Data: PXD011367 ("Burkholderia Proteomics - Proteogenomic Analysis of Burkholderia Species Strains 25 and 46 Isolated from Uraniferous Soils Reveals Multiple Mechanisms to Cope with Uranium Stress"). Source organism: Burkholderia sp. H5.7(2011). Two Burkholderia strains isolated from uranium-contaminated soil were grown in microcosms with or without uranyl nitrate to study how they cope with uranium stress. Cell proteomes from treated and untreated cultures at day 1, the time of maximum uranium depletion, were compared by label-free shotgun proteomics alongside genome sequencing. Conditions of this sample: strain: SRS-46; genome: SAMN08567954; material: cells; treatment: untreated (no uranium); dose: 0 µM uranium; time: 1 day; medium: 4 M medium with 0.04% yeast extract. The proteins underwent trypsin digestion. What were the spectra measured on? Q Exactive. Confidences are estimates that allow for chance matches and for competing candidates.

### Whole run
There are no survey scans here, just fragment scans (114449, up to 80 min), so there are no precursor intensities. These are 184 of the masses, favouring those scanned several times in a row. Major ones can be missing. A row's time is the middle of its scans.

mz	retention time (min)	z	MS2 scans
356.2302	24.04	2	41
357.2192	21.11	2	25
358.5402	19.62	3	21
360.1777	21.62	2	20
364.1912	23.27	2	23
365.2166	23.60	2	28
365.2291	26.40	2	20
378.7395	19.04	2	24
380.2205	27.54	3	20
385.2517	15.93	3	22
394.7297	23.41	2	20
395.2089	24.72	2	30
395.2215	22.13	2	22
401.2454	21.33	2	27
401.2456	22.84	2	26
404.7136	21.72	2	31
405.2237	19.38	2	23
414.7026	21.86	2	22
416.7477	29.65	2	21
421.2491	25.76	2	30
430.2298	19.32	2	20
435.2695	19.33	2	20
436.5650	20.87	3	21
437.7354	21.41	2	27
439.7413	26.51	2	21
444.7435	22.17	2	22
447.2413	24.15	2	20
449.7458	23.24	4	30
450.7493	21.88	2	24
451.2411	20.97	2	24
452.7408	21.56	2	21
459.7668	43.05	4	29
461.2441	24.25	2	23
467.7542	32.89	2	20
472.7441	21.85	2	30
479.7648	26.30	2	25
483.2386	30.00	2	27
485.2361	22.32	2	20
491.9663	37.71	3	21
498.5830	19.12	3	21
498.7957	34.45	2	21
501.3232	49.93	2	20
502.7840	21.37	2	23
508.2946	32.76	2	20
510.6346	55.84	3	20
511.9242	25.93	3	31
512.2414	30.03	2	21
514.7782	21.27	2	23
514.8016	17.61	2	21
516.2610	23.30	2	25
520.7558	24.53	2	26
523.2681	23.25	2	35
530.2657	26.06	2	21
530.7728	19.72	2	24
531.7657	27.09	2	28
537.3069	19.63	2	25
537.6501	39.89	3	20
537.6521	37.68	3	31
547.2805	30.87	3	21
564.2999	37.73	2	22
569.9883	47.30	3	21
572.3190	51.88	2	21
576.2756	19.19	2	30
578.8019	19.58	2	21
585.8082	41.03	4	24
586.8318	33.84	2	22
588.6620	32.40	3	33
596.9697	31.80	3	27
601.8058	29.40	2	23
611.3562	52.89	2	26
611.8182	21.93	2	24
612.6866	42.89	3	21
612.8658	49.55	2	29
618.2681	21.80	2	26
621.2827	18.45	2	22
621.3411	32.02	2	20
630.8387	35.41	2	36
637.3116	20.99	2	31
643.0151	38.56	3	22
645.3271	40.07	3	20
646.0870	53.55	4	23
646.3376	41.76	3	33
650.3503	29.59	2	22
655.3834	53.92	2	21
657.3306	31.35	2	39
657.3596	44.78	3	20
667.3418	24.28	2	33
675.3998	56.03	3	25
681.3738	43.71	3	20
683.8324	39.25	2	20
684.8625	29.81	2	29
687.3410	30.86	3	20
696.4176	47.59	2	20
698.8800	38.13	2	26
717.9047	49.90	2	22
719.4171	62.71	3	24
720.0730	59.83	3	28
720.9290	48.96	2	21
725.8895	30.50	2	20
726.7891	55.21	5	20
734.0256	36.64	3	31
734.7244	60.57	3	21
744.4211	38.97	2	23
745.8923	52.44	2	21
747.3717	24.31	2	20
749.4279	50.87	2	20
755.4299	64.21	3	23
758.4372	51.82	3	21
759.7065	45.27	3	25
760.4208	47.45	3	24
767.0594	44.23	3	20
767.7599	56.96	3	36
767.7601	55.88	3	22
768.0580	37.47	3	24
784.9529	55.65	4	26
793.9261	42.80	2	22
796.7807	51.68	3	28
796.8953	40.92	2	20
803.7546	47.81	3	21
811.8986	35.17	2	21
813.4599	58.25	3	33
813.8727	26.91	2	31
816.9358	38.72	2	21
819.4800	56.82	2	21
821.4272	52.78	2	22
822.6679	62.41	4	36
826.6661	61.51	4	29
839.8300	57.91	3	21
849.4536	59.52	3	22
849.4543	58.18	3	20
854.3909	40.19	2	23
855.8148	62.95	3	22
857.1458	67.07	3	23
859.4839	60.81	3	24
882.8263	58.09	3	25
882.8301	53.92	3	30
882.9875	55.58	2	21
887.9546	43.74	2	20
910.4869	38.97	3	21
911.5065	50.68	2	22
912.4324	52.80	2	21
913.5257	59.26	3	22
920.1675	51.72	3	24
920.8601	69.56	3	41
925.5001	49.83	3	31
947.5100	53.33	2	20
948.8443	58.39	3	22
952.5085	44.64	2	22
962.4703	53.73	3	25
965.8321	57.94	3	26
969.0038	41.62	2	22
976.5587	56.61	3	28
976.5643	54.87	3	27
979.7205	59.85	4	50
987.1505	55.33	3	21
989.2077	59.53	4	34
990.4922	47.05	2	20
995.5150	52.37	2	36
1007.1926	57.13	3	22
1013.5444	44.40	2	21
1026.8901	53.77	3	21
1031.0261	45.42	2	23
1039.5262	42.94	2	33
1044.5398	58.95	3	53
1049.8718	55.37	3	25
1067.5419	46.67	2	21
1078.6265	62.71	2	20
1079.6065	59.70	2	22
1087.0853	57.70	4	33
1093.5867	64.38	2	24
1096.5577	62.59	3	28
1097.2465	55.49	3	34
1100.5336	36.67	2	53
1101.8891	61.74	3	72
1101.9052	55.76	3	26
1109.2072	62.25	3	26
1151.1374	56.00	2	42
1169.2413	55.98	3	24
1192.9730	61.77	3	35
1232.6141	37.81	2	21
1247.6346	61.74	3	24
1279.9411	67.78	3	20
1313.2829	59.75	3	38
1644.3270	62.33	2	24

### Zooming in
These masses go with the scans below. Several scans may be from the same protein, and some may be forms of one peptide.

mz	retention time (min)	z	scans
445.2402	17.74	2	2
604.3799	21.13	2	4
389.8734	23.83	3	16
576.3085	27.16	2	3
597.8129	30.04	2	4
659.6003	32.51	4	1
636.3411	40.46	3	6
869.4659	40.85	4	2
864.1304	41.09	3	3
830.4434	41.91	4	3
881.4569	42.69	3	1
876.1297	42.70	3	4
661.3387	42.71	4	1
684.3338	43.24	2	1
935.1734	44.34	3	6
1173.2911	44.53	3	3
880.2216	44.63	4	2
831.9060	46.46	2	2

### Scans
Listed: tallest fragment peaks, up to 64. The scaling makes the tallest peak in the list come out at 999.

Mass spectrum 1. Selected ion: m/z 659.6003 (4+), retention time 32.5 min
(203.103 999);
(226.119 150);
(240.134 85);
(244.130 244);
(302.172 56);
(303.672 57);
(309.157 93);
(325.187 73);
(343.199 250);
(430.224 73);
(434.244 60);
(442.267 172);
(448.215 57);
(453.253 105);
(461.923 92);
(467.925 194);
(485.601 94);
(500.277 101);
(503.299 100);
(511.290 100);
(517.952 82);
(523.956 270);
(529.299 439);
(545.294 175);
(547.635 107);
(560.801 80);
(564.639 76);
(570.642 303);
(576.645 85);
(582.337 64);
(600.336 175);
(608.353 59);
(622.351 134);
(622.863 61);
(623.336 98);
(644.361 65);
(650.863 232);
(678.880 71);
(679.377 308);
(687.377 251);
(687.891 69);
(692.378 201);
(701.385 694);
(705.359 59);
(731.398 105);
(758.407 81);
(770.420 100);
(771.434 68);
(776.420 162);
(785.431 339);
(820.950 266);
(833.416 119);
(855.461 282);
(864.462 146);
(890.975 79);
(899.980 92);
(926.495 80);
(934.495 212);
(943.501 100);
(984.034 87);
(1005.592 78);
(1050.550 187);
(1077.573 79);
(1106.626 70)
ID: none found

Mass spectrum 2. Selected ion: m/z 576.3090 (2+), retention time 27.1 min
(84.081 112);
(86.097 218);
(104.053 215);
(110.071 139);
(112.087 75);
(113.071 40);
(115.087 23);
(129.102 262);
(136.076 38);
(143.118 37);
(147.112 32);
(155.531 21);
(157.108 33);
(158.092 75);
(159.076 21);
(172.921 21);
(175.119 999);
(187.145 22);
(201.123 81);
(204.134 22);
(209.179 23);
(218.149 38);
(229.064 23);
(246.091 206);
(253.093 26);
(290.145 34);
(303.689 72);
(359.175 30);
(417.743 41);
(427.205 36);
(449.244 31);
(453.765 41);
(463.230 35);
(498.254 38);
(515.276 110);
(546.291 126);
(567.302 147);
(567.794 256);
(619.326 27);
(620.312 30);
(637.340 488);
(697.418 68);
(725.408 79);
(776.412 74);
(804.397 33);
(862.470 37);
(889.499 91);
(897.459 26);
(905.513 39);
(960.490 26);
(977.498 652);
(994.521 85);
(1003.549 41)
ID: MNLRPLHDR
Est. probability: 99%
Protein: Co-chaperonin GroES (groES, Q9ZFE1, Burkholderia cepacia)
Explained peaks: 86.097 [immonium L/I]; 104.053 [immonium M]; 110.071 [immonium H]; 112.087 [immonium R-NH3]; 157.108 [y_1-H2O]; 158.092 [y_1-NH3]; 175.119 [y_1]; 229.064 [b_2-NH3]; 246.091 [b_2]; 253.093 [int HD]; 290.145 [y_2]; 359.175 [b_3]; 427.205 [y_3]; 453.765 [y_7²⁺]; 463.230 [int PLHD]; 498.254 [b_4-NH3]; 515.276 [b_4]; 567.302 [p-H2O²⁺]; 567.794 [p-NH3²⁺]; 619.326 [y_5-H2O]; 620.312 [y_5-NH3]; 637.340 [y_5]; 697.418 [a_6]; 725.408 [b_6]; 776.412 [y_6-NH3]; 862.470 [b_7]; 889.499 [y_7-NH3]; 977.498 [b_8]; 1003.549 [y_8-NH3]

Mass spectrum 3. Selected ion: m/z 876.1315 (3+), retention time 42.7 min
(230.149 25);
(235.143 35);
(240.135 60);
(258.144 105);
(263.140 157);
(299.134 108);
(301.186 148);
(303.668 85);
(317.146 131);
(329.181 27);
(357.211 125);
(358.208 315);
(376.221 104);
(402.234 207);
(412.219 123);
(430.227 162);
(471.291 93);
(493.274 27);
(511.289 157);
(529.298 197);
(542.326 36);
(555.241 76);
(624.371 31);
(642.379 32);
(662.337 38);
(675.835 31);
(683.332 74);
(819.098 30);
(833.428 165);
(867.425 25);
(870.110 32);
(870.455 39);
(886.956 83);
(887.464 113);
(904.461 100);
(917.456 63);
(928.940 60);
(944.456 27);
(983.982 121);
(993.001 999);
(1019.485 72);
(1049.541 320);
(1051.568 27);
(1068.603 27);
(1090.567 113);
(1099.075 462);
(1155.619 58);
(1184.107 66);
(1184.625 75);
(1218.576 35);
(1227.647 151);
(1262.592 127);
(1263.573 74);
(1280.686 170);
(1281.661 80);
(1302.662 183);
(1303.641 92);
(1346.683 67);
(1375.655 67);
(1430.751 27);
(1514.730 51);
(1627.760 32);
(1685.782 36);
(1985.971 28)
ID: TASGIVIPDAAAEKPDQGEVLAIGPGK and a sodium ion in place of a proton (+21.982 Da), position not fixed by the fragments
Est. probability: 90%
Protein: Co-chaperonin GroES (groES, Q9ZFE1, Burkholderia cepacia)
Explained peaks: 240.135 [int SGI-H2O]; 258.144 [int SGI]; 299.134 [b_4-H2O]; 301.186 [y_3]; 317.146 [b_4]; 329.181 [int ASGI]; 357.211 [int SGIV]; 358.208 [y_4]; 402.234 [a_5]; 412.219 [b_5-H2O]; 430.227 [b_5]; 471.291 [y_5]; 511.289 [b_6-H2O]; 529.298 [b_6]; 542.326 [y_6]; 624.371 [b_7-H2O]; 642.379 [b_7]; 870.110 [p-H2O³⁺]; 870.455 [p-NH3³⁺]; 886.956 [y_18²⁺]; 887.464 [y_18²⁺ isotope]; 983.982 [y_20-H2O²⁺]; 993.001 [y_20²⁺]; 1049.541 [y_21²⁺]; 1051.568 [y_11-NH3]; 1068.603 [y_11]; 1090.567 [y_22-NH3²⁺]; 1099.075 [y_22²⁺]; 1155.619 [y_23²⁺]; 1218.576 [b_13]; 1227.647 [y_25²⁺]; 1280.686 [y_13]; 1346.683 [b_14]

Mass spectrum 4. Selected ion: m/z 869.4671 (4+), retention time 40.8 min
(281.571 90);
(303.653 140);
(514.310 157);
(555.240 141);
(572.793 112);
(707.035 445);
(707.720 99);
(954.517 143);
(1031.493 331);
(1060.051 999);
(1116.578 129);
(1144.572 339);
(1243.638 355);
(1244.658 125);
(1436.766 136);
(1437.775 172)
ID: LDQETKTASGIVIPDAAAEKPDQGEVLAIGPGKR
Est. probability: 60%
Protein: Co-chaperonin GroES (groES, Q9ZFE1, Burkholderia cepacia), if the peptide is right
Explained peaks: 514.310 [y_5]; 555.240 [int PDAAAE]; 572.793 [b_11²⁺]; 707.035 [y_21³⁺]; 1031.493 [b_10]; 1060.051 [y_21²⁺]; 1116.578 [y_22²⁺]; 1144.572 [b_11]; 1243.638 [b_12]; 1436.766 [y_14]; 1437.775 [y_14 isotope]

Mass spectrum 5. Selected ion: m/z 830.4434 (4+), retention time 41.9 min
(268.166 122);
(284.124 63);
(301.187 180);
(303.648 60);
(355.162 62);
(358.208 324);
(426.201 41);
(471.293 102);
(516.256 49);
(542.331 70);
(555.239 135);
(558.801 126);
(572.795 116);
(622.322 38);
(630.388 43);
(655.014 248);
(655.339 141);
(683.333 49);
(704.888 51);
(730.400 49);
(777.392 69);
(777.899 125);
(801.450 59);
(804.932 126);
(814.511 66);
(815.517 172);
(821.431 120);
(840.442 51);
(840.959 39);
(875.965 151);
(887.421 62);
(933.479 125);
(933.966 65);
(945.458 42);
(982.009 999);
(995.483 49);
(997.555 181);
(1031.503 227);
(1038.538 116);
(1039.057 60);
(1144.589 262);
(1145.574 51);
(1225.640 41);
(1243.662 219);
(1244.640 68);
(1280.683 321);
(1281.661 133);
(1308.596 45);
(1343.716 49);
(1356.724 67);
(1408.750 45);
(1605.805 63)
Against scan 3, the neutral mass is about 692.37 Da heavier. Recurring here: scan 3's y_3, y_4, y_5, y_6 and y_13.
ID: LDQETKTASGIVIPDAAAEKPDQGEVLAIGPGK
Est. probability: 90%
Protein: Co-chaperonin GroES (groES, Q9ZFE1, Burkholderia cepacia)
Explained peaks: 268.166 [int IGP]; 284.124 [int PDA]; 301.187 [y_3]; 355.162 [int PDAA]; 358.208 [y_4]; 426.201 [int PDAAA]; 471.293 [y_5]; 516.256 [b_10²⁺]; 542.331 [y_6]; 555.239 [int PDAAAE]; 572.795 [b_11²⁺]; 622.322 [b_12²⁺]; 655.014 [y_20³⁺]; 704.888 [y_14²⁺]; 804.932 [y_16²⁺]; 840.442 [y_17²⁺]; 875.965 [y_18²⁺]; 933.479 [y_19²⁺]; 982.009 [y_20²⁺]; 1031.503 [b_10]; 1038.538 [y_21²⁺]; 1144.589 [b_11]; 1225.640 [b_12-H2O]; 1243.662 [b_12]; 1280.683 [y_13]; 1356.724 [b_13]; 1408.750 [y_29-NH3²⁺]

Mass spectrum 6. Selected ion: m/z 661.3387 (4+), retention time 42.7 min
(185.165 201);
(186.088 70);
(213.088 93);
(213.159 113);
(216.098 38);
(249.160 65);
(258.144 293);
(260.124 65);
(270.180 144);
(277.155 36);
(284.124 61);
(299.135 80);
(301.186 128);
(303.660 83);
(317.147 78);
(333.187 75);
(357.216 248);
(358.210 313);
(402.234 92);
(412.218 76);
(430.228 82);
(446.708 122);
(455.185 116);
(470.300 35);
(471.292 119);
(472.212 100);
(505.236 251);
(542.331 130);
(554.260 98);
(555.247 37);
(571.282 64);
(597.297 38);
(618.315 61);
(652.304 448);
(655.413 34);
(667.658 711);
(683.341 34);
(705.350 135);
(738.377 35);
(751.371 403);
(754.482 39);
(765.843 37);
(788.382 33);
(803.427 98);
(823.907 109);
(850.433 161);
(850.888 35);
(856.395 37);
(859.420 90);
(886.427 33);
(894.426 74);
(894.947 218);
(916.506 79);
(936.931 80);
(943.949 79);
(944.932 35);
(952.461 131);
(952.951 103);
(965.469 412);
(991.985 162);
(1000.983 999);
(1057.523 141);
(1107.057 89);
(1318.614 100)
Against scan 3, the neutral mass is about 15.95 Da heavier. Shared peaks include that scan's b_4, b_5, y_3, y_4, y_5 and y_6. Shifted by that mass, divided by the ion's charge: scan 3's y_18²⁺ to 894.947, y_20²⁺ to 1000.983, y_21²⁺ to 1057.523, y_22²⁺ to 1107.057.
ID: TASGIVIPDAAAEKPDQGEVLAIGPGK plus a calcium ion in place of two protons (+37.947 Da), site not determined
Est. probability: 90%
Protein: Co-chaperonin GroES (groES, Q9ZFE1, Burkholderia cepacia)
Explained peaks: 185.165 [int IV-CO]; 186.088 [int QG]; 213.088 [int PD]; 213.159 [int IV]; 216.098 [int ASG]; 258.144 [int EK]; 260.124 [b_3]; 270.180 [int GIV]; 284.124 [int PDA]; 299.135 [b_4-H2O]; 301.186 [y_3]; 317.147 [b_4]; 357.216 [int SGIV]; 358.210 [y_4]; 402.234 [a_5]; 412.218 [b_5-H2O]; 430.228 [b_5]; 471.292 [y_5]; 542.331 [y_6]; 618.315 [y_25⁴⁺]; 655.413 [y_7]; 667.658 [y_20³⁺]; 705.350 [y_21³⁺]; 738.377 [y_22³⁺]; 754.482 [y_8]; 788.382 [y_15²⁺]; 823.907 [y_16²⁺]; 850.433 [y_17-H2O²⁺]; 859.420 [y_17²⁺]; 886.427 [y_18-NH3²⁺]; 894.947 [y_18²⁺]; 943.949 [y_19-NH3²⁺]; 944.932 [b_19²⁺]; 952.461 [y_19²⁺]; 991.985 [y_20-H2O²⁺]; 1000.983 [y_20²⁺]; 1057.523 [y_21²⁺]; 1107.057 [y_22²⁺]; 1318.614 [y_13]

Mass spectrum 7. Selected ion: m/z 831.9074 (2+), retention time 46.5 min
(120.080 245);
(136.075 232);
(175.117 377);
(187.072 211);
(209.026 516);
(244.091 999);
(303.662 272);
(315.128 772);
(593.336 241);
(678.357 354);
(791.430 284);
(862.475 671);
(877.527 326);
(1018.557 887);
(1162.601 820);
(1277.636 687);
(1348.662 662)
ID: DAGAADGSGVALFNLER
Est. probability: 99%
Protein: Pilus assembly protein (VL15_30310, A0A0J5WA97, Burkholderia cepacia)
Explained peaks: 120.080 [immonium F]; 175.117 [y_1]; 187.072 [b_2]; 244.091 [b_3]; 315.128 [b_4]; 678.357 [y_5]; 791.430 [y_6]; 862.475 [y_7]; 1018.557 [y_9]; 1162.601 [y_11]; 1277.636 [y_12]; 1348.662 [y_13]

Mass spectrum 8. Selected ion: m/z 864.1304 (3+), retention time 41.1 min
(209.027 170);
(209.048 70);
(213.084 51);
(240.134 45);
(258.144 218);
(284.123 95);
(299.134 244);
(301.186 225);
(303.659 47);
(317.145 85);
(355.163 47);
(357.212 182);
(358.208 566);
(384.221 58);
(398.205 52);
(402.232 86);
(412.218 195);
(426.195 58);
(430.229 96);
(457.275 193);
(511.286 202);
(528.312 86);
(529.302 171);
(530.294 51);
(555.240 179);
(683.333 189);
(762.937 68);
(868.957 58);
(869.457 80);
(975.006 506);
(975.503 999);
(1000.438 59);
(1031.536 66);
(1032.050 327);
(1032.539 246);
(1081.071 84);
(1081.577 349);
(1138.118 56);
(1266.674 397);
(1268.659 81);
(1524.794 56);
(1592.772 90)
ID: TASGIVIPDAAAEKPDQGEVLAVGPGK
Est. probability: 90%
Protein: a variant or close relative of Co-chaperonin GroES (groES, Q9ZFE1, Burkholderia cepacia)
Explained peaks: 240.134 [int EK-H2O]; 258.144 [int EK]; 284.123 [int PDA]; 299.134 [b_4-H2O]; 301.186 [y_3]; 317.145 [b_4]; 355.163 [int PDAA]; 357.212 [int SGIV]; 358.208 [y_4]; 402.232 [a_5]; 412.218 [b_5-H2O]; 426.195 [int PDAAA]; 430.229 [b_5]; 457.275 [y_5]; 511.286 [b_6-H2O]; 528.312 [y_6]; 529.302 [b_6]; 555.240 [int PDAAAE]; 868.957 [y_18²⁺]; 869.457 [y_18²⁺ isotope]; 975.006 [y_20²⁺]; 975.503 [b_20²⁺]; 1031.536 [y_21²⁺]; 1032.050 [b_21²⁺]; 1081.071 [y_22²⁺]; 1266.674 [y_13]

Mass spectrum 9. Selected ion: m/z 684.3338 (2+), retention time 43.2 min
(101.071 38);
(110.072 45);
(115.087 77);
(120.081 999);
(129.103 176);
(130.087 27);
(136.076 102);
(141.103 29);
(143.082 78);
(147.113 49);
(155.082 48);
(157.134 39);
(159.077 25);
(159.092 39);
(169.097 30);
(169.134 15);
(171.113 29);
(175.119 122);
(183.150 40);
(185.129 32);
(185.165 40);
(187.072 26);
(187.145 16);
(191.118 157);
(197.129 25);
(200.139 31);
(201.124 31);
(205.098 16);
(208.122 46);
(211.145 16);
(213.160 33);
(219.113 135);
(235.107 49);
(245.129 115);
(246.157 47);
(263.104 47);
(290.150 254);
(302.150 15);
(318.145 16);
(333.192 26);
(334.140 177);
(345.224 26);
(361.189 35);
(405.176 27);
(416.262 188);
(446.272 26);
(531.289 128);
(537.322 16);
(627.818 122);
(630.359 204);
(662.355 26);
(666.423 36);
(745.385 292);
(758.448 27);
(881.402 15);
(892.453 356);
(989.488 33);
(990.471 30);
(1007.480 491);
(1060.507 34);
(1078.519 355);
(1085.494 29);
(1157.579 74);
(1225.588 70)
ID: AAFADFDVDAVAR
Est. probability: 99%
Protein: DNA-3-methyladenine glycosylase I (WJ33_06710, A0A103QR65, Burkholderia ubonensis)
Explained peaks: 115.087 [a_2]; 120.081 [immonium F]; 143.082 [b_2]; 159.077 [int AD-CO]; 171.113 [int AV]; 175.119 [y_1]; 187.072 [int AD]; 191.118 [int AF-CO]; 219.113 [int AF]; 235.107 [int DF-CO]; 246.157 [y_2]; 263.104 [int DF]; 290.150 [b_3]; 333.192 [a_4]; 334.140 [int FAD]; 345.224 [y_3]; 361.189 [b_4]; 405.176 [int AFAD]; 416.262 [y_4]; 531.289 [y_5]; 630.359 [y_6]; 745.385 [y_7]; 892.453 [y_8]; 1007.480 [y_9]; 1060.507 [y_10-H2O]; 1078.519 [y_10]; 1225.588 [y_11]

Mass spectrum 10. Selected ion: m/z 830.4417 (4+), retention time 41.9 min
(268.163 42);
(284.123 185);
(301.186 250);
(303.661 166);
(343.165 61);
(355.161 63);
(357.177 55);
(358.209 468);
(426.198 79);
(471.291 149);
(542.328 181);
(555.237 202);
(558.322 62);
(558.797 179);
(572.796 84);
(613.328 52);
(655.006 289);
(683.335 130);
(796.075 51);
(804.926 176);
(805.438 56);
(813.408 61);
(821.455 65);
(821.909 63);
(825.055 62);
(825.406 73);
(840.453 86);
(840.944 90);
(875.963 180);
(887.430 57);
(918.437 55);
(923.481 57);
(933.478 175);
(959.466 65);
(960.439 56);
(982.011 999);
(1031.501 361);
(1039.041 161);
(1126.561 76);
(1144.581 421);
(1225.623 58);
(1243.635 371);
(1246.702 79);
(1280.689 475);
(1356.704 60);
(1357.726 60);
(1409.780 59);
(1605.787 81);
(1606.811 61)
The same precursor as scan 5 and at about the same time. Recurring here: that scan's y_6, y_13, y_16²⁺, y_17²⁺, y_18²⁺, y_19²⁺, y_20²⁺ and y_20³⁺.
ID: LDQETKTASGIVIPDAAAEKPDQGEVLAIGPGK
Est. probability: 90%
Protein: Co-chaperonin GroES (groES, Q9ZFE1, Burkholderia cepacia)
Explained peaks: 268.163 [int IGP]; 284.123 [int PDA]; 301.186 [y_3]; 355.161 [int PDAA]; 357.177 [b_3]; 358.209 [y_4]; 426.198 [int PDAAA]; 471.291 [y_5]; 542.328 [y_6]; 555.237 [int PDAAAE]; 572.796 [b_11²⁺]; 613.328 [b_12-H2O²⁺]; 655.006 [y_20³⁺]; 804.926 [y_16²⁺]; 840.453 [y_17²⁺]; 875.963 [y_18²⁺]; 887.430 [b_8]; 933.478 [y_19²⁺]; 982.011 [y_20²⁺]; 1031.501 [b_10]; 1126.561 [b_11-H2O]; 1144.581 [b_11]; 1225.623 [b_12-H2O]; 1243.635 [b_12]; 1280.689 [y_13]; 1357.726 [y_28-H2O²⁺]

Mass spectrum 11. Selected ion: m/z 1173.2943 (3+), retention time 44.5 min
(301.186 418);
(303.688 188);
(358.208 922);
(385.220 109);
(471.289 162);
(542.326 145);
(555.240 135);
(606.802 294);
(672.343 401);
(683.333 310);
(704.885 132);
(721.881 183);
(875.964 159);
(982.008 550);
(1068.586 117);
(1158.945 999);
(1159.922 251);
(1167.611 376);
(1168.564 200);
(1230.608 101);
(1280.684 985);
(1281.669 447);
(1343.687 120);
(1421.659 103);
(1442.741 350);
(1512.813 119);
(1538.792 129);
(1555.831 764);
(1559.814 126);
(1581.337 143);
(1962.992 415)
ID: RLDQETK[Carbamyl]TASGIVIPDAAAEKPDQGEVLAIGPGK
Est. probability: 25%
Other candidates: [Carbamyl]-RLDQETKTASGIVIPDAAAEKPDQGEVLAIGPGK [5%]
Localization is not certain.
Protein: Co-chaperonin GroES (groES, Q9ZFE1, Burkholderia cepacia), if the peptide is right
Explained peaks (first sequence): 301.186 [y_3]; 358.208 [y_4]; 385.220 [b_3]; 471.289 [y_5]; 542.326 [y_6]; 555.240 [int PDAAAE]; 606.802 [b_11-H2O²⁺]; 672.343 [b_12²⁺]; 704.885 [y_14²⁺]; 721.881 [b_13²⁺]; 875.964 [y_18²⁺]; 982.008 [y_20²⁺]; 1068.586 [y_11]; 1167.611 [p-NH3³⁺]; 1230.608 [b_11]; 1280.684 [y_13]; 1343.687 [b_12]; 1442.741 [b_13]; 1538.792 [b_14-NH3]; 1555.831 [b_14]; 1962.992 [y_20]

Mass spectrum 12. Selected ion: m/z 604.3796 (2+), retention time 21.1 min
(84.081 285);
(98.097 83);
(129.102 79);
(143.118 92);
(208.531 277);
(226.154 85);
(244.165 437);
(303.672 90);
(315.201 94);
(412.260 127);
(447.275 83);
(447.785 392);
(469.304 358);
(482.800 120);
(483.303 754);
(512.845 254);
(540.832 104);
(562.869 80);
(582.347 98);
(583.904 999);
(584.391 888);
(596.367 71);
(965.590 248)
ID: no reliable match

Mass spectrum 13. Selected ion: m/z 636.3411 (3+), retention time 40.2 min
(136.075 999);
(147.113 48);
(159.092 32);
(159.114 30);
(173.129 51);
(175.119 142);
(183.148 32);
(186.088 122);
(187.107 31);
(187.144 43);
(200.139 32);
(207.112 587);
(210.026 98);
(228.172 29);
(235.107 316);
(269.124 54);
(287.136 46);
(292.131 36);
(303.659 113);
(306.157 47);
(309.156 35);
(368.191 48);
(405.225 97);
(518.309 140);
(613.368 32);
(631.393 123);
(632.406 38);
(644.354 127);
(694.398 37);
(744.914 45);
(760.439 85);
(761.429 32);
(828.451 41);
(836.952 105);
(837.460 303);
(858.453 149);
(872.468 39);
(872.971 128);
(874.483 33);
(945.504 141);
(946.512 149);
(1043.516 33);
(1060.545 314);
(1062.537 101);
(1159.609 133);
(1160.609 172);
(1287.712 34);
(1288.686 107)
ID: no peptide assigned

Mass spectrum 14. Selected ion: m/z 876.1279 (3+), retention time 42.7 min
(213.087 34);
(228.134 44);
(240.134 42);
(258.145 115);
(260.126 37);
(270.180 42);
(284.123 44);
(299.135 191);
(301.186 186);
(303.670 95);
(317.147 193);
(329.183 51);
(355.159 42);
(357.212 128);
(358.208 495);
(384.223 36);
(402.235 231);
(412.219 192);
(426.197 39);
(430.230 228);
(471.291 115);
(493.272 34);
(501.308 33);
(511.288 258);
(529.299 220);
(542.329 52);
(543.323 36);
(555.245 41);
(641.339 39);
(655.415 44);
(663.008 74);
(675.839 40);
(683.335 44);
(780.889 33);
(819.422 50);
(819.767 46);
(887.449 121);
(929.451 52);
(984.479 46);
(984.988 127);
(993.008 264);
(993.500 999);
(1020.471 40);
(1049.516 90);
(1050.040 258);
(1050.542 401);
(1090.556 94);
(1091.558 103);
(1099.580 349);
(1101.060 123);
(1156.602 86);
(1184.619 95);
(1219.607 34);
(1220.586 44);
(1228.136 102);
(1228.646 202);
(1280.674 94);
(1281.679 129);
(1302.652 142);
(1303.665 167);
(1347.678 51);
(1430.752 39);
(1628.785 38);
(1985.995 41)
ID: TASGIVIPDAAAEKPDQGEVLAIGPGK plus a sodium ion in place of a proton (+21.982 Da), site not determined
Est. probability: 40%
Protein: Co-chaperonin GroES (groES, Q9ZFE1, Burkholderia cepacia), if the peptide is right
Explained peaks: 240.134 [int SGI-H2O]; 258.145 [int SGI]; 260.126 [b_3]; 270.180 [int GIV]; 284.123 [int PDA]; 299.135 [b_4-H2O]; 301.186 [y_3]; 317.147 [b_4]; 329.183 [int AEK]; 355.159 [int PDAA]; 357.212 [int SGIV]; 358.208 [y_4]; 402.235 [a_5]; 412.219 [b_5-H2O]; 426.197 [int PDAAA]; 430.230 [b_5]; 471.291 [y_5]; 511.288 [b_6-H2O]; 529.299 [b_6]; 542.329 [y_6]; 655.415 [y_7]; 984.479 [y_20-NH3²⁺]; 993.008 [y_20²⁺]; 1090.556 [y_22-NH3²⁺]; 1302.652 [y_13]; 1303.665 [y_13 isotope]; 1430.752 [y_14]

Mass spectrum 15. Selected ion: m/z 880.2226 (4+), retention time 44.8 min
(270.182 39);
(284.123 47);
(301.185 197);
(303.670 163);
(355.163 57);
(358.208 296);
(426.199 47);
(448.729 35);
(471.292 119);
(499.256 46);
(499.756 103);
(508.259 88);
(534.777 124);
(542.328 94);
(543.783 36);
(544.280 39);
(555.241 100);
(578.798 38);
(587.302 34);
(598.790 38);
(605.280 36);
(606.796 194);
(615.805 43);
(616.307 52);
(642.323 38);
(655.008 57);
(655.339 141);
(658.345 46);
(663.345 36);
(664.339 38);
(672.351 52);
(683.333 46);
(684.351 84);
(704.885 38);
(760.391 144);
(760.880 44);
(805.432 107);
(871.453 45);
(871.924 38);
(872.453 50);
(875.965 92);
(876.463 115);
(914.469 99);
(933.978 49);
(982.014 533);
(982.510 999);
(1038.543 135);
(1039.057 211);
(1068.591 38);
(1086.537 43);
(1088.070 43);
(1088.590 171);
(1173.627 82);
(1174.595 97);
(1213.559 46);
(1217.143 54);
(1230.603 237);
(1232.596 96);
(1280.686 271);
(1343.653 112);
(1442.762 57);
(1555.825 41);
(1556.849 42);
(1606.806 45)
Against scan 5, this peptide measures about 199.12 Da heavier. The peaks in common include scan 5's y_5, y_6, y_13, y_14²⁺, y_18²⁺, y_20²⁺, y_20³⁺ and y_21²⁺. Shifted by that mass, divided by the ion's charge: scan 5's b_10 to 1230.603 (b_11 here), b_10²⁺ to 615.805 (b_11²⁺ here), b_11²⁺ to 672.351 (b_12²⁺ here), b_12 to 1442.762 (b_13 here), b_13 to 1555.825 (b_14 here).
ID: RLDQETK[Carbamyl]TASGIVIPDAAAEKPDQGEVLAIGPGK
Est. probability: 85%
Protein: Co-chaperonin GroES (groES, Q9ZFE1, Burkholderia cepacia)
Explained peaks: 270.182 [int GIV]; 284.123 [int PDA]; 301.185 [y_3]; 355.163 [int PDAA]; 358.208 [y_4]; 426.199 [int PDAAA]; 448.729 [b_7-H2O²⁺]; 471.292 [y_5]; 499.256 [b_8-H2O²⁺]; 499.756 [b_8-NH3²⁺]; 508.259 [b_8²⁺]; 534.777 [b_9-H2O²⁺]; 542.328 [y_6]; 543.783 [b_9²⁺]; 544.280 [b_9²⁺ isotope]; 555.241 [int PDAAAE]; 587.302 [b_10²⁺]; 606.796 [b_11-H2O²⁺]; 615.805 [b_11²⁺]; 616.307 [b_11²⁺ isotope]; 642.323 [b_5]; 655.008 [y_20³⁺]; 663.345 [b_12-H2O²⁺]; 672.351 [b_12²⁺]; 704.885 [y_14²⁺]; 875.965 [y_18²⁺]; 876.463 [y_18²⁺ isotope]; 914.469 [b_7]; 982.014 [y_20²⁺]; 982.510 [b_19-NH3²⁺]; 1038.543 [y_21²⁺]; 1068.591 [y_11]; 1086.537 [b_9]; 1088.070 [y_22²⁺]; 1213.559 [b_11-NH3]; 1230.603 [b_11]; 1280.686 [y_13]; 1442.762 [b_13]; 1555.825 [b_14]

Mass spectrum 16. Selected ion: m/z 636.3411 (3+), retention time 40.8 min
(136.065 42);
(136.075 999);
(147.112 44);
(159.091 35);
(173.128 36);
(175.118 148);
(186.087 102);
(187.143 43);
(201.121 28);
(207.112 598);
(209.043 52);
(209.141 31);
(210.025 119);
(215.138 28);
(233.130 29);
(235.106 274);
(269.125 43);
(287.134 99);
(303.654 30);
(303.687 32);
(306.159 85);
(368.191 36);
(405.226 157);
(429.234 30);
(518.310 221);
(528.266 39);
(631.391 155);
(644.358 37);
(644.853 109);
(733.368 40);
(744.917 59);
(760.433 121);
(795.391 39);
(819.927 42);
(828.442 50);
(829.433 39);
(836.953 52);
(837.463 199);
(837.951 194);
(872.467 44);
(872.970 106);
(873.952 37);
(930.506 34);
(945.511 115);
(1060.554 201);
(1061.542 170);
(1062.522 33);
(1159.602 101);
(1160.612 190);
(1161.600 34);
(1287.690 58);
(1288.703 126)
ID: not identified

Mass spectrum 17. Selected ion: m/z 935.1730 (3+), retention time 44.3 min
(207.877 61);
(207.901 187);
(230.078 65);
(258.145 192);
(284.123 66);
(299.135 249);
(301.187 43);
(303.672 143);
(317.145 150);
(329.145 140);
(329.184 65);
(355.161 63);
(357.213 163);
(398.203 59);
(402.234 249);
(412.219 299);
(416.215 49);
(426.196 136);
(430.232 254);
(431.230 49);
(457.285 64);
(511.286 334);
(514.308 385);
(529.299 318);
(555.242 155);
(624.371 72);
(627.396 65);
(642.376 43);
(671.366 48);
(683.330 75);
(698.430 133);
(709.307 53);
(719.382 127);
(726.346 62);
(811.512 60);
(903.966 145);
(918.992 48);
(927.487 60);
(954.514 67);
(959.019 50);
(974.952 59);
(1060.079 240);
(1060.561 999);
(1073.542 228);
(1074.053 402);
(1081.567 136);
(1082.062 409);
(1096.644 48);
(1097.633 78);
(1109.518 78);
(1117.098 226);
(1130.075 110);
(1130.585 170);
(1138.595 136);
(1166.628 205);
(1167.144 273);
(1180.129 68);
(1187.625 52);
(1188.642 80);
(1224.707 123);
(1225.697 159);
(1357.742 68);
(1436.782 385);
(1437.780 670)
ID: TASGIVIPDAAAEKPDQGE[Carbamidomethyl]VLAVGPGKR
Est. probability: 10%
Other candidates: TASGIVIPDAAAEKPD[Carbamidomethyl]QGEVLAVGPGKR [10%]; TASGIVIPD[Carbamidomethyl]AAAEKPDQGEVLAVGPGKR [10%]; TASGIVIPDAAAE[Carbamidomethyl]KPDQGEVLAVGPGKR [5%]
Localization is not certain.
Protein: a variant or close relative of Co-chaperonin GroES (groES, Q9ZFE1, Burkholderia cepacia), if the peptide is right
Explained peaks (first sequence): 258.145 [int SGI]; 284.123 [int PDA]; 299.135 [b_4-H2O]; 317.145 [b_4]; 329.145 [int DAAA]; 329.184 [int AEK]; 355.161 [int PDAA]; 357.213 [int SGIV]; 402.234 [a_5]; 412.219 [b_5-H2O]; 426.196 [int PDAAA]; 430.232 [b_5]; 457.285 [y_4]; 511.286 [b_6-H2O]; 514.308 [y_5]; 529.299 [b_6]; 555.242 [int PDAAAE]; 624.371 [b_7-H2O]; 642.376 [b_7]; 1060.561 [b_21²⁺]; 1081.567 [y_21²⁺]; 1187.625 [y_23²⁺]

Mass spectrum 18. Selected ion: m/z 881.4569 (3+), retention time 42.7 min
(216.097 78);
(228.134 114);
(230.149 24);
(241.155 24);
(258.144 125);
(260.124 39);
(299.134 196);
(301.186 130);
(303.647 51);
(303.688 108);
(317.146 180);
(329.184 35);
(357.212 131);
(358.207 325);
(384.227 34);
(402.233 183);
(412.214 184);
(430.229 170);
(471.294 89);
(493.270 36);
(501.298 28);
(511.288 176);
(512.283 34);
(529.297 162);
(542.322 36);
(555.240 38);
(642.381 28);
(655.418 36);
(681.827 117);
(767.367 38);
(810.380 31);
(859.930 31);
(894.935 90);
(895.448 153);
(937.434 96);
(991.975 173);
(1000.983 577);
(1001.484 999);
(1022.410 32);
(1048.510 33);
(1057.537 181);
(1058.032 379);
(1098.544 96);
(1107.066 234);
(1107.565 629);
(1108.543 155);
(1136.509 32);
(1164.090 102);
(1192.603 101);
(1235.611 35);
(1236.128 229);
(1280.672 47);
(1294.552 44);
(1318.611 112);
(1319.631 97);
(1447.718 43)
The same neutral mass as scan 6, at another charge and at about the same time. A modification may sit on another residue here, which would move the fragments between the two sites. Shared peaks include that scan's y_4, y_5, y_6, y_7, y_18²⁺, y_20²⁺, y_21²⁺ and y_22²⁺.
ID: TASGIVIPDAAAEKPDQGEVLAIGPGK and a potassium ion in place of a proton (+37.956 Da), position not fixed by the fragments
Est. probability: 90%
Protein: Co-chaperonin GroES (groES, Q9ZFE1, Burkholderia cepacia)
Explained peaks: 216.097 [int ASG]; 258.144 [int SGI]; 260.124 [b_3]; 299.134 [b_4-H2O]; 301.186 [y_3]; 317.146 [b_4]; 329.184 [int ASGI]; 357.212 [int SGIV]; 358.207 [y_4]; 402.233 [a_5]; 412.214 [b_5-H2O]; 430.229 [b_5]; 471.294 [y_5]; 501.298 [a_6]; 511.288 [b_6-H2O]; 529.297 [b_6]; 542.322 [y_6]; 642.381 [b_7]; 655.418 [y_7]; 681.827 [b_14²⁺]; 894.935 [y_18²⁺]; 991.975 [y_20-H2O²⁺]; 1000.983 [y_20²⁺]; 1001.484 [y_20²⁺ isotope]; 1048.510 [y_21-H2O²⁺]; 1057.537 [y_21²⁺]; 1058.032 [y_21²⁺ isotope]; 1098.544 [y_22-NH3²⁺]; 1107.066 [y_22²⁺]; 1235.611 [y_25²⁺]; 1280.672 [y_13]

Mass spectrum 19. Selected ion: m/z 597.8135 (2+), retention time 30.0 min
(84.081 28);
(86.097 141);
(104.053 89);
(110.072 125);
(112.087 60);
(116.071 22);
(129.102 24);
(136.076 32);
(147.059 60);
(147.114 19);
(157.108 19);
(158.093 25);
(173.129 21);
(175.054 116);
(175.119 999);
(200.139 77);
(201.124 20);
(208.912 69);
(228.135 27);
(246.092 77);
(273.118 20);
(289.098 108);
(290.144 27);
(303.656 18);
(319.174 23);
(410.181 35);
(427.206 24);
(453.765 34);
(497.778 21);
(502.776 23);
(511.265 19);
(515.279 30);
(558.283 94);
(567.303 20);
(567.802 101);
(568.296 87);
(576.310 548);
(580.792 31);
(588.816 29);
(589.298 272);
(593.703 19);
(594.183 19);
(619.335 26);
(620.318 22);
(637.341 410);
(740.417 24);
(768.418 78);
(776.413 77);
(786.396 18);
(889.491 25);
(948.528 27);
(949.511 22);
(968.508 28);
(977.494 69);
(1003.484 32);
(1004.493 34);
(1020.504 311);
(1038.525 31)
Relative to scan 2, this peptide measures about 43.01 Da heavier. The peaks in common include scan 2's y_1, y_2, y_3, y_5 and y_7²⁺. Moved by the same mass: that scan's b_2 to 289.098, b_4 to 558.283, b_6 to 768.418, b_8 to 1020.504.
ID: [Carbamyl]-MNLRPLHDR
Est. probability: 90%
Protein: Co-chaperonin GroES (groES, Q9ZFE1, Burkholderia cepacia)
Explained peaks: 86.097 [immonium L/I]; 104.053 [immonium M]; 110.072 [immonium H]; 112.087 [immonium R-NH3]; 147.059 [a_1]; 157.108 [y_1-H2O]; 158.093 [y_1-NH3]; 175.054 [b_1]; 175.119 [y_1]; 200.139 [int NL-CO]; 228.135 [int NL]; 273.118 [y_2-NH3]; 289.098 [b_2]; 290.144 [y_2]; 319.174 [y_5²⁺]; 410.181 [y_3-NH3]; 427.206 [y_3]; 453.765 [y_7²⁺]; 558.283 [b_4]; 589.298 [p-NH3²⁺]; 619.335 [y_5-H2O]; 620.318 [y_5-NH3]; 637.341 [y_5]; 768.418 [b_6]; 776.413 [y_6-NH3]; 1003.484 [b_8-NH3]; 1004.493 [b_8-NH3 isotope]; 1020.504 [b_8]

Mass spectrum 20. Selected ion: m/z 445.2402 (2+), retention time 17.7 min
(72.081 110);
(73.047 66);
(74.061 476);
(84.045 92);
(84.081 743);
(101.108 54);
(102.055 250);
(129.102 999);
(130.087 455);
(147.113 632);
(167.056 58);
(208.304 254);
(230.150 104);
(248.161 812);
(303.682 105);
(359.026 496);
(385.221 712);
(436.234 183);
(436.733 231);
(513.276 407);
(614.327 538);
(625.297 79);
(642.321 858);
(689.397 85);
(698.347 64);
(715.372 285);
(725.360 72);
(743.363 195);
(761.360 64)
ID: RLDQETK
Est. probability: 95%
Protein: Co-chaperonin GroES (groES, Q9ZFE1, Burkholderia cepacia)
Explained peaks: 74.061 [immonium T]; 84.045 [immonium E-H2O]; 84.081 [immonium K-NH3]; 101.108 [immonium K]; 102.055 [immonium E]; 129.102 [y_1-H2O]; 130.087 [y_1-NH3]; 147.113 [y_1]; 230.150 [y_2-H2O]; 248.161 [y_2]; 385.221 [b_3]; 436.234 [p-H2O²⁺]; 436.733 [p-NH3²⁺]; 513.276 [b_4]; 614.327 [a_5]; 625.297 [b_5-NH3]; 642.321 [b_5]; 715.372 [y_6-H2O]; 725.360 [b_6-H2O]; 743.363 [b_6]

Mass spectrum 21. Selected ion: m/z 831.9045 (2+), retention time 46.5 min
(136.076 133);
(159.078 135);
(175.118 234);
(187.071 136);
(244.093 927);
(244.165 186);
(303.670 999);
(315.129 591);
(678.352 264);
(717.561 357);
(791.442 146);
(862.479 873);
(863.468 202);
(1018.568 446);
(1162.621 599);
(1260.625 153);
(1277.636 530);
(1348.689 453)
The same precursor as scan 7 and at about the same time. Shared peaks include that scan's y_1, y_5, y_6, y_7, y_9, y_11, y_12 and y_13.
ID: DAGAADGSGVALFNLER
Est. probability: 99%
Protein: Pilus assembly protein (VL15_30310, A0A0J5WA97, Burkholderia cepacia)
Explained peaks: 159.078 [a_2]; 175.118 [y_1]; 187.071 [b_2]; 244.093 [b_3]; 315.129 [b_4]; 678.352 [y_5]; 791.442 [y_6]; 862.479 [y_7]; 1018.568 [y_9]; 1162.621 [y_11]; 1260.625 [y_12-NH3]; 1277.636 [y_12]; 1348.689 [y_13]

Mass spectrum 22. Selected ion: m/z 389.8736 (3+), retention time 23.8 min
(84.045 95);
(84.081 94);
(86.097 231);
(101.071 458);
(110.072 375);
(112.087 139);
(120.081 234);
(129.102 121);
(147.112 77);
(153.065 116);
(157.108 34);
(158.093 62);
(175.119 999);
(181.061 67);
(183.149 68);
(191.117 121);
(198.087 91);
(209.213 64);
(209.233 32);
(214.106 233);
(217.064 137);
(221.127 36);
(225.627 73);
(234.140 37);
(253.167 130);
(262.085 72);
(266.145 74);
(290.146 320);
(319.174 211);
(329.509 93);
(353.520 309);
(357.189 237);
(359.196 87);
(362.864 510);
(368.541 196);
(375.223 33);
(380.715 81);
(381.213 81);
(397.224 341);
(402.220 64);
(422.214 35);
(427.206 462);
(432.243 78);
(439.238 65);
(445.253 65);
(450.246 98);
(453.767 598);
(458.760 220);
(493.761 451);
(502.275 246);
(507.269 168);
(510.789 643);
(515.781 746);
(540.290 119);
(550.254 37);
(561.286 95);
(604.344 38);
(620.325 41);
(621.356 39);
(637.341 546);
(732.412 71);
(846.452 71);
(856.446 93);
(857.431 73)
Against scan 2, this peptide measures about 16.00 Da heavier. Recurring here: that scan's y_1, y_2, y_3, y_5 and y_7²⁺. Shifted by that mass: that scan's b_2 to 262.085.
ID: M[Oxidation]NLRPLHDR
Est. probability: 99%
Protein: Co-chaperonin GroES (groES, Q9ZFE1, Burkholderia cepacia)
Explained peaks: 86.097 [immonium L/I]; 110.072 [immonium H]; 112.087 [immonium R-NH3]; 157.108 [y_1-H2O]; 158.093 [y_1-NH3]; 175.119 [y_1]; 198.087 [b_2-CH4SO]; 214.106 [y_3²⁺]; 262.085 [b_2]; 290.146 [y_2]; 319.174 [y_5²⁺]; 368.541 [p-CH4SO³⁺]; 397.224 [y_6²⁺]; 427.206 [y_3]; 445.253 [y_7-NH3²⁺]; 453.767 [y_7²⁺]; 502.275 [y_8-NH3²⁺]; 510.789 [y_8²⁺]; 540.290 [y_4]; 637.341 [y_5]

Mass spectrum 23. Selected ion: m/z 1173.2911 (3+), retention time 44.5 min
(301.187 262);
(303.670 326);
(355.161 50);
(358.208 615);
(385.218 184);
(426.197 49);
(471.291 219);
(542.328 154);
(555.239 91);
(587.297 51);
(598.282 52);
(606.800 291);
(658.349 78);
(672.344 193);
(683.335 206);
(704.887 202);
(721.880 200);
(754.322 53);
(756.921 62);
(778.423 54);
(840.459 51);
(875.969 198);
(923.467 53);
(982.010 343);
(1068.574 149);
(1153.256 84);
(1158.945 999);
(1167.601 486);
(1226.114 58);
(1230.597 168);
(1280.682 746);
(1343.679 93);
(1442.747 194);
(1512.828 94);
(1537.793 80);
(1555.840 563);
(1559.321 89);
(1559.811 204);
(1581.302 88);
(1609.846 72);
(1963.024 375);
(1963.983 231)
ID: RLDQETK[Carbamyl]TASGIVIPDAAAEKPDQGEVLAIGPGK
Est. probability: 25%
Protein: Co-chaperonin GroES (groES, Q9ZFE1, Burkholderia cepacia), if the peptide is right
Explained peaks: 301.187 [y_3]; 355.161 [int PDAA]; 358.208 [y_4]; 385.218 [b_3]; 426.197 [int PDAAA]; 471.291 [y_5]; 542.328 [y_6]; 555.239 [int PDAAAE]; 587.297 [b_10²⁺]; 606.800 [b_11-H2O²⁺]; 672.344 [b_12²⁺]; 704.887 [y_14²⁺]; 721.880 [b_13²⁺]; 778.423 [b_14²⁺]; 840.459 [y_17²⁺]; 875.969 [y_18²⁺]; 982.010 [y_20²⁺]; 1167.601 [p-NH3³⁺]; 1230.597 [b_11]; 1280.682 [y_13]; 1343.679 [b_12]; 1442.747 [b_13]; 1537.793 [y_15]; 1555.840 [b_14]; 1963.024 [y_20]; 1963.983 [b_19-NH3]

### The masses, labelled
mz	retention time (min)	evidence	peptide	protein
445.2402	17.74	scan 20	RLDQETK	groES
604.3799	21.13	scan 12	not assigned	-
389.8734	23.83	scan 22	M[Oxidation]NLRPLHDR	groES
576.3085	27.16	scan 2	MNLRPLHDR	groES
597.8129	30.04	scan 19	[Carbamyl]-MNLRPLHDR	groES
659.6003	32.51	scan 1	not assigned	-
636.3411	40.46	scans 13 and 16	not assigned	-
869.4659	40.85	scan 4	LDQETKTASGIVIPDAAAEKPDQGEVLAIGPGKR (uncertain)	groES, if the peptide is right
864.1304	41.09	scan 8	TASGIVIPDAAAEKPDQGEVLAVGPGK	a variant or close relative of groES
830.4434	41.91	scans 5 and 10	LDQETKTASGIVIPDAAAEKPDQGEVLAIGPGK	groES
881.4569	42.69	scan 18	TASGIVIPDAAAEKPDQGEVLAIGPGK plus a potassium ion in place of a proton (+37.956 Da), site not determined	groES
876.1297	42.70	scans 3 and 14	TASGIVIPDAAAEKPDQGEVLAIGPGK with a sodium ion in place of a proton (+21.982 Da) (unlocalised)	groES
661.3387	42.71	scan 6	TASGIVIPDAAAEKPDQGEVLAIGPGK with a calcium ion in place of two protons (+37.947 Da); the site is not settled	groES
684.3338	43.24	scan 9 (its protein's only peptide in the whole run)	AAFADFDVDAVAR	DNA-3-methyladenine glycosylase I (A0A103QR65) (rests on one peptide)
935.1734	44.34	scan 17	TASGIVIPDAAAEKPDQGE[Carbamidomethyl]VLAVGPGKR (only a guess)	a variant or close relative of groES, if the peptide is right
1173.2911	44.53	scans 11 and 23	RLDQETK[Carbamyl]TASGIVIPDAAAEKPDQGEVLAIGPGK (only a guess)	groES, if the peptide is right
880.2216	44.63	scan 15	RLDQETK[Carbamyl]TASGIVIPDAAAEKPDQGEVLAIGPGK	groES
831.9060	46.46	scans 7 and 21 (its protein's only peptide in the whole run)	DAGAADGSGVALFNLER	Pilus assembly protein (A0A0J5WA97) (rests on one peptide)

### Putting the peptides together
- Scans 2, 3, 5, 6, 8, 10, 15, 18, 19, 20 and 22: 6 peptides of Co-chaperonin GroES (groES, Q9ZFE1, Burkholderia cepacia) or of its close relatives. Scans 4, 11, 14, 17 and 23 may belong here too.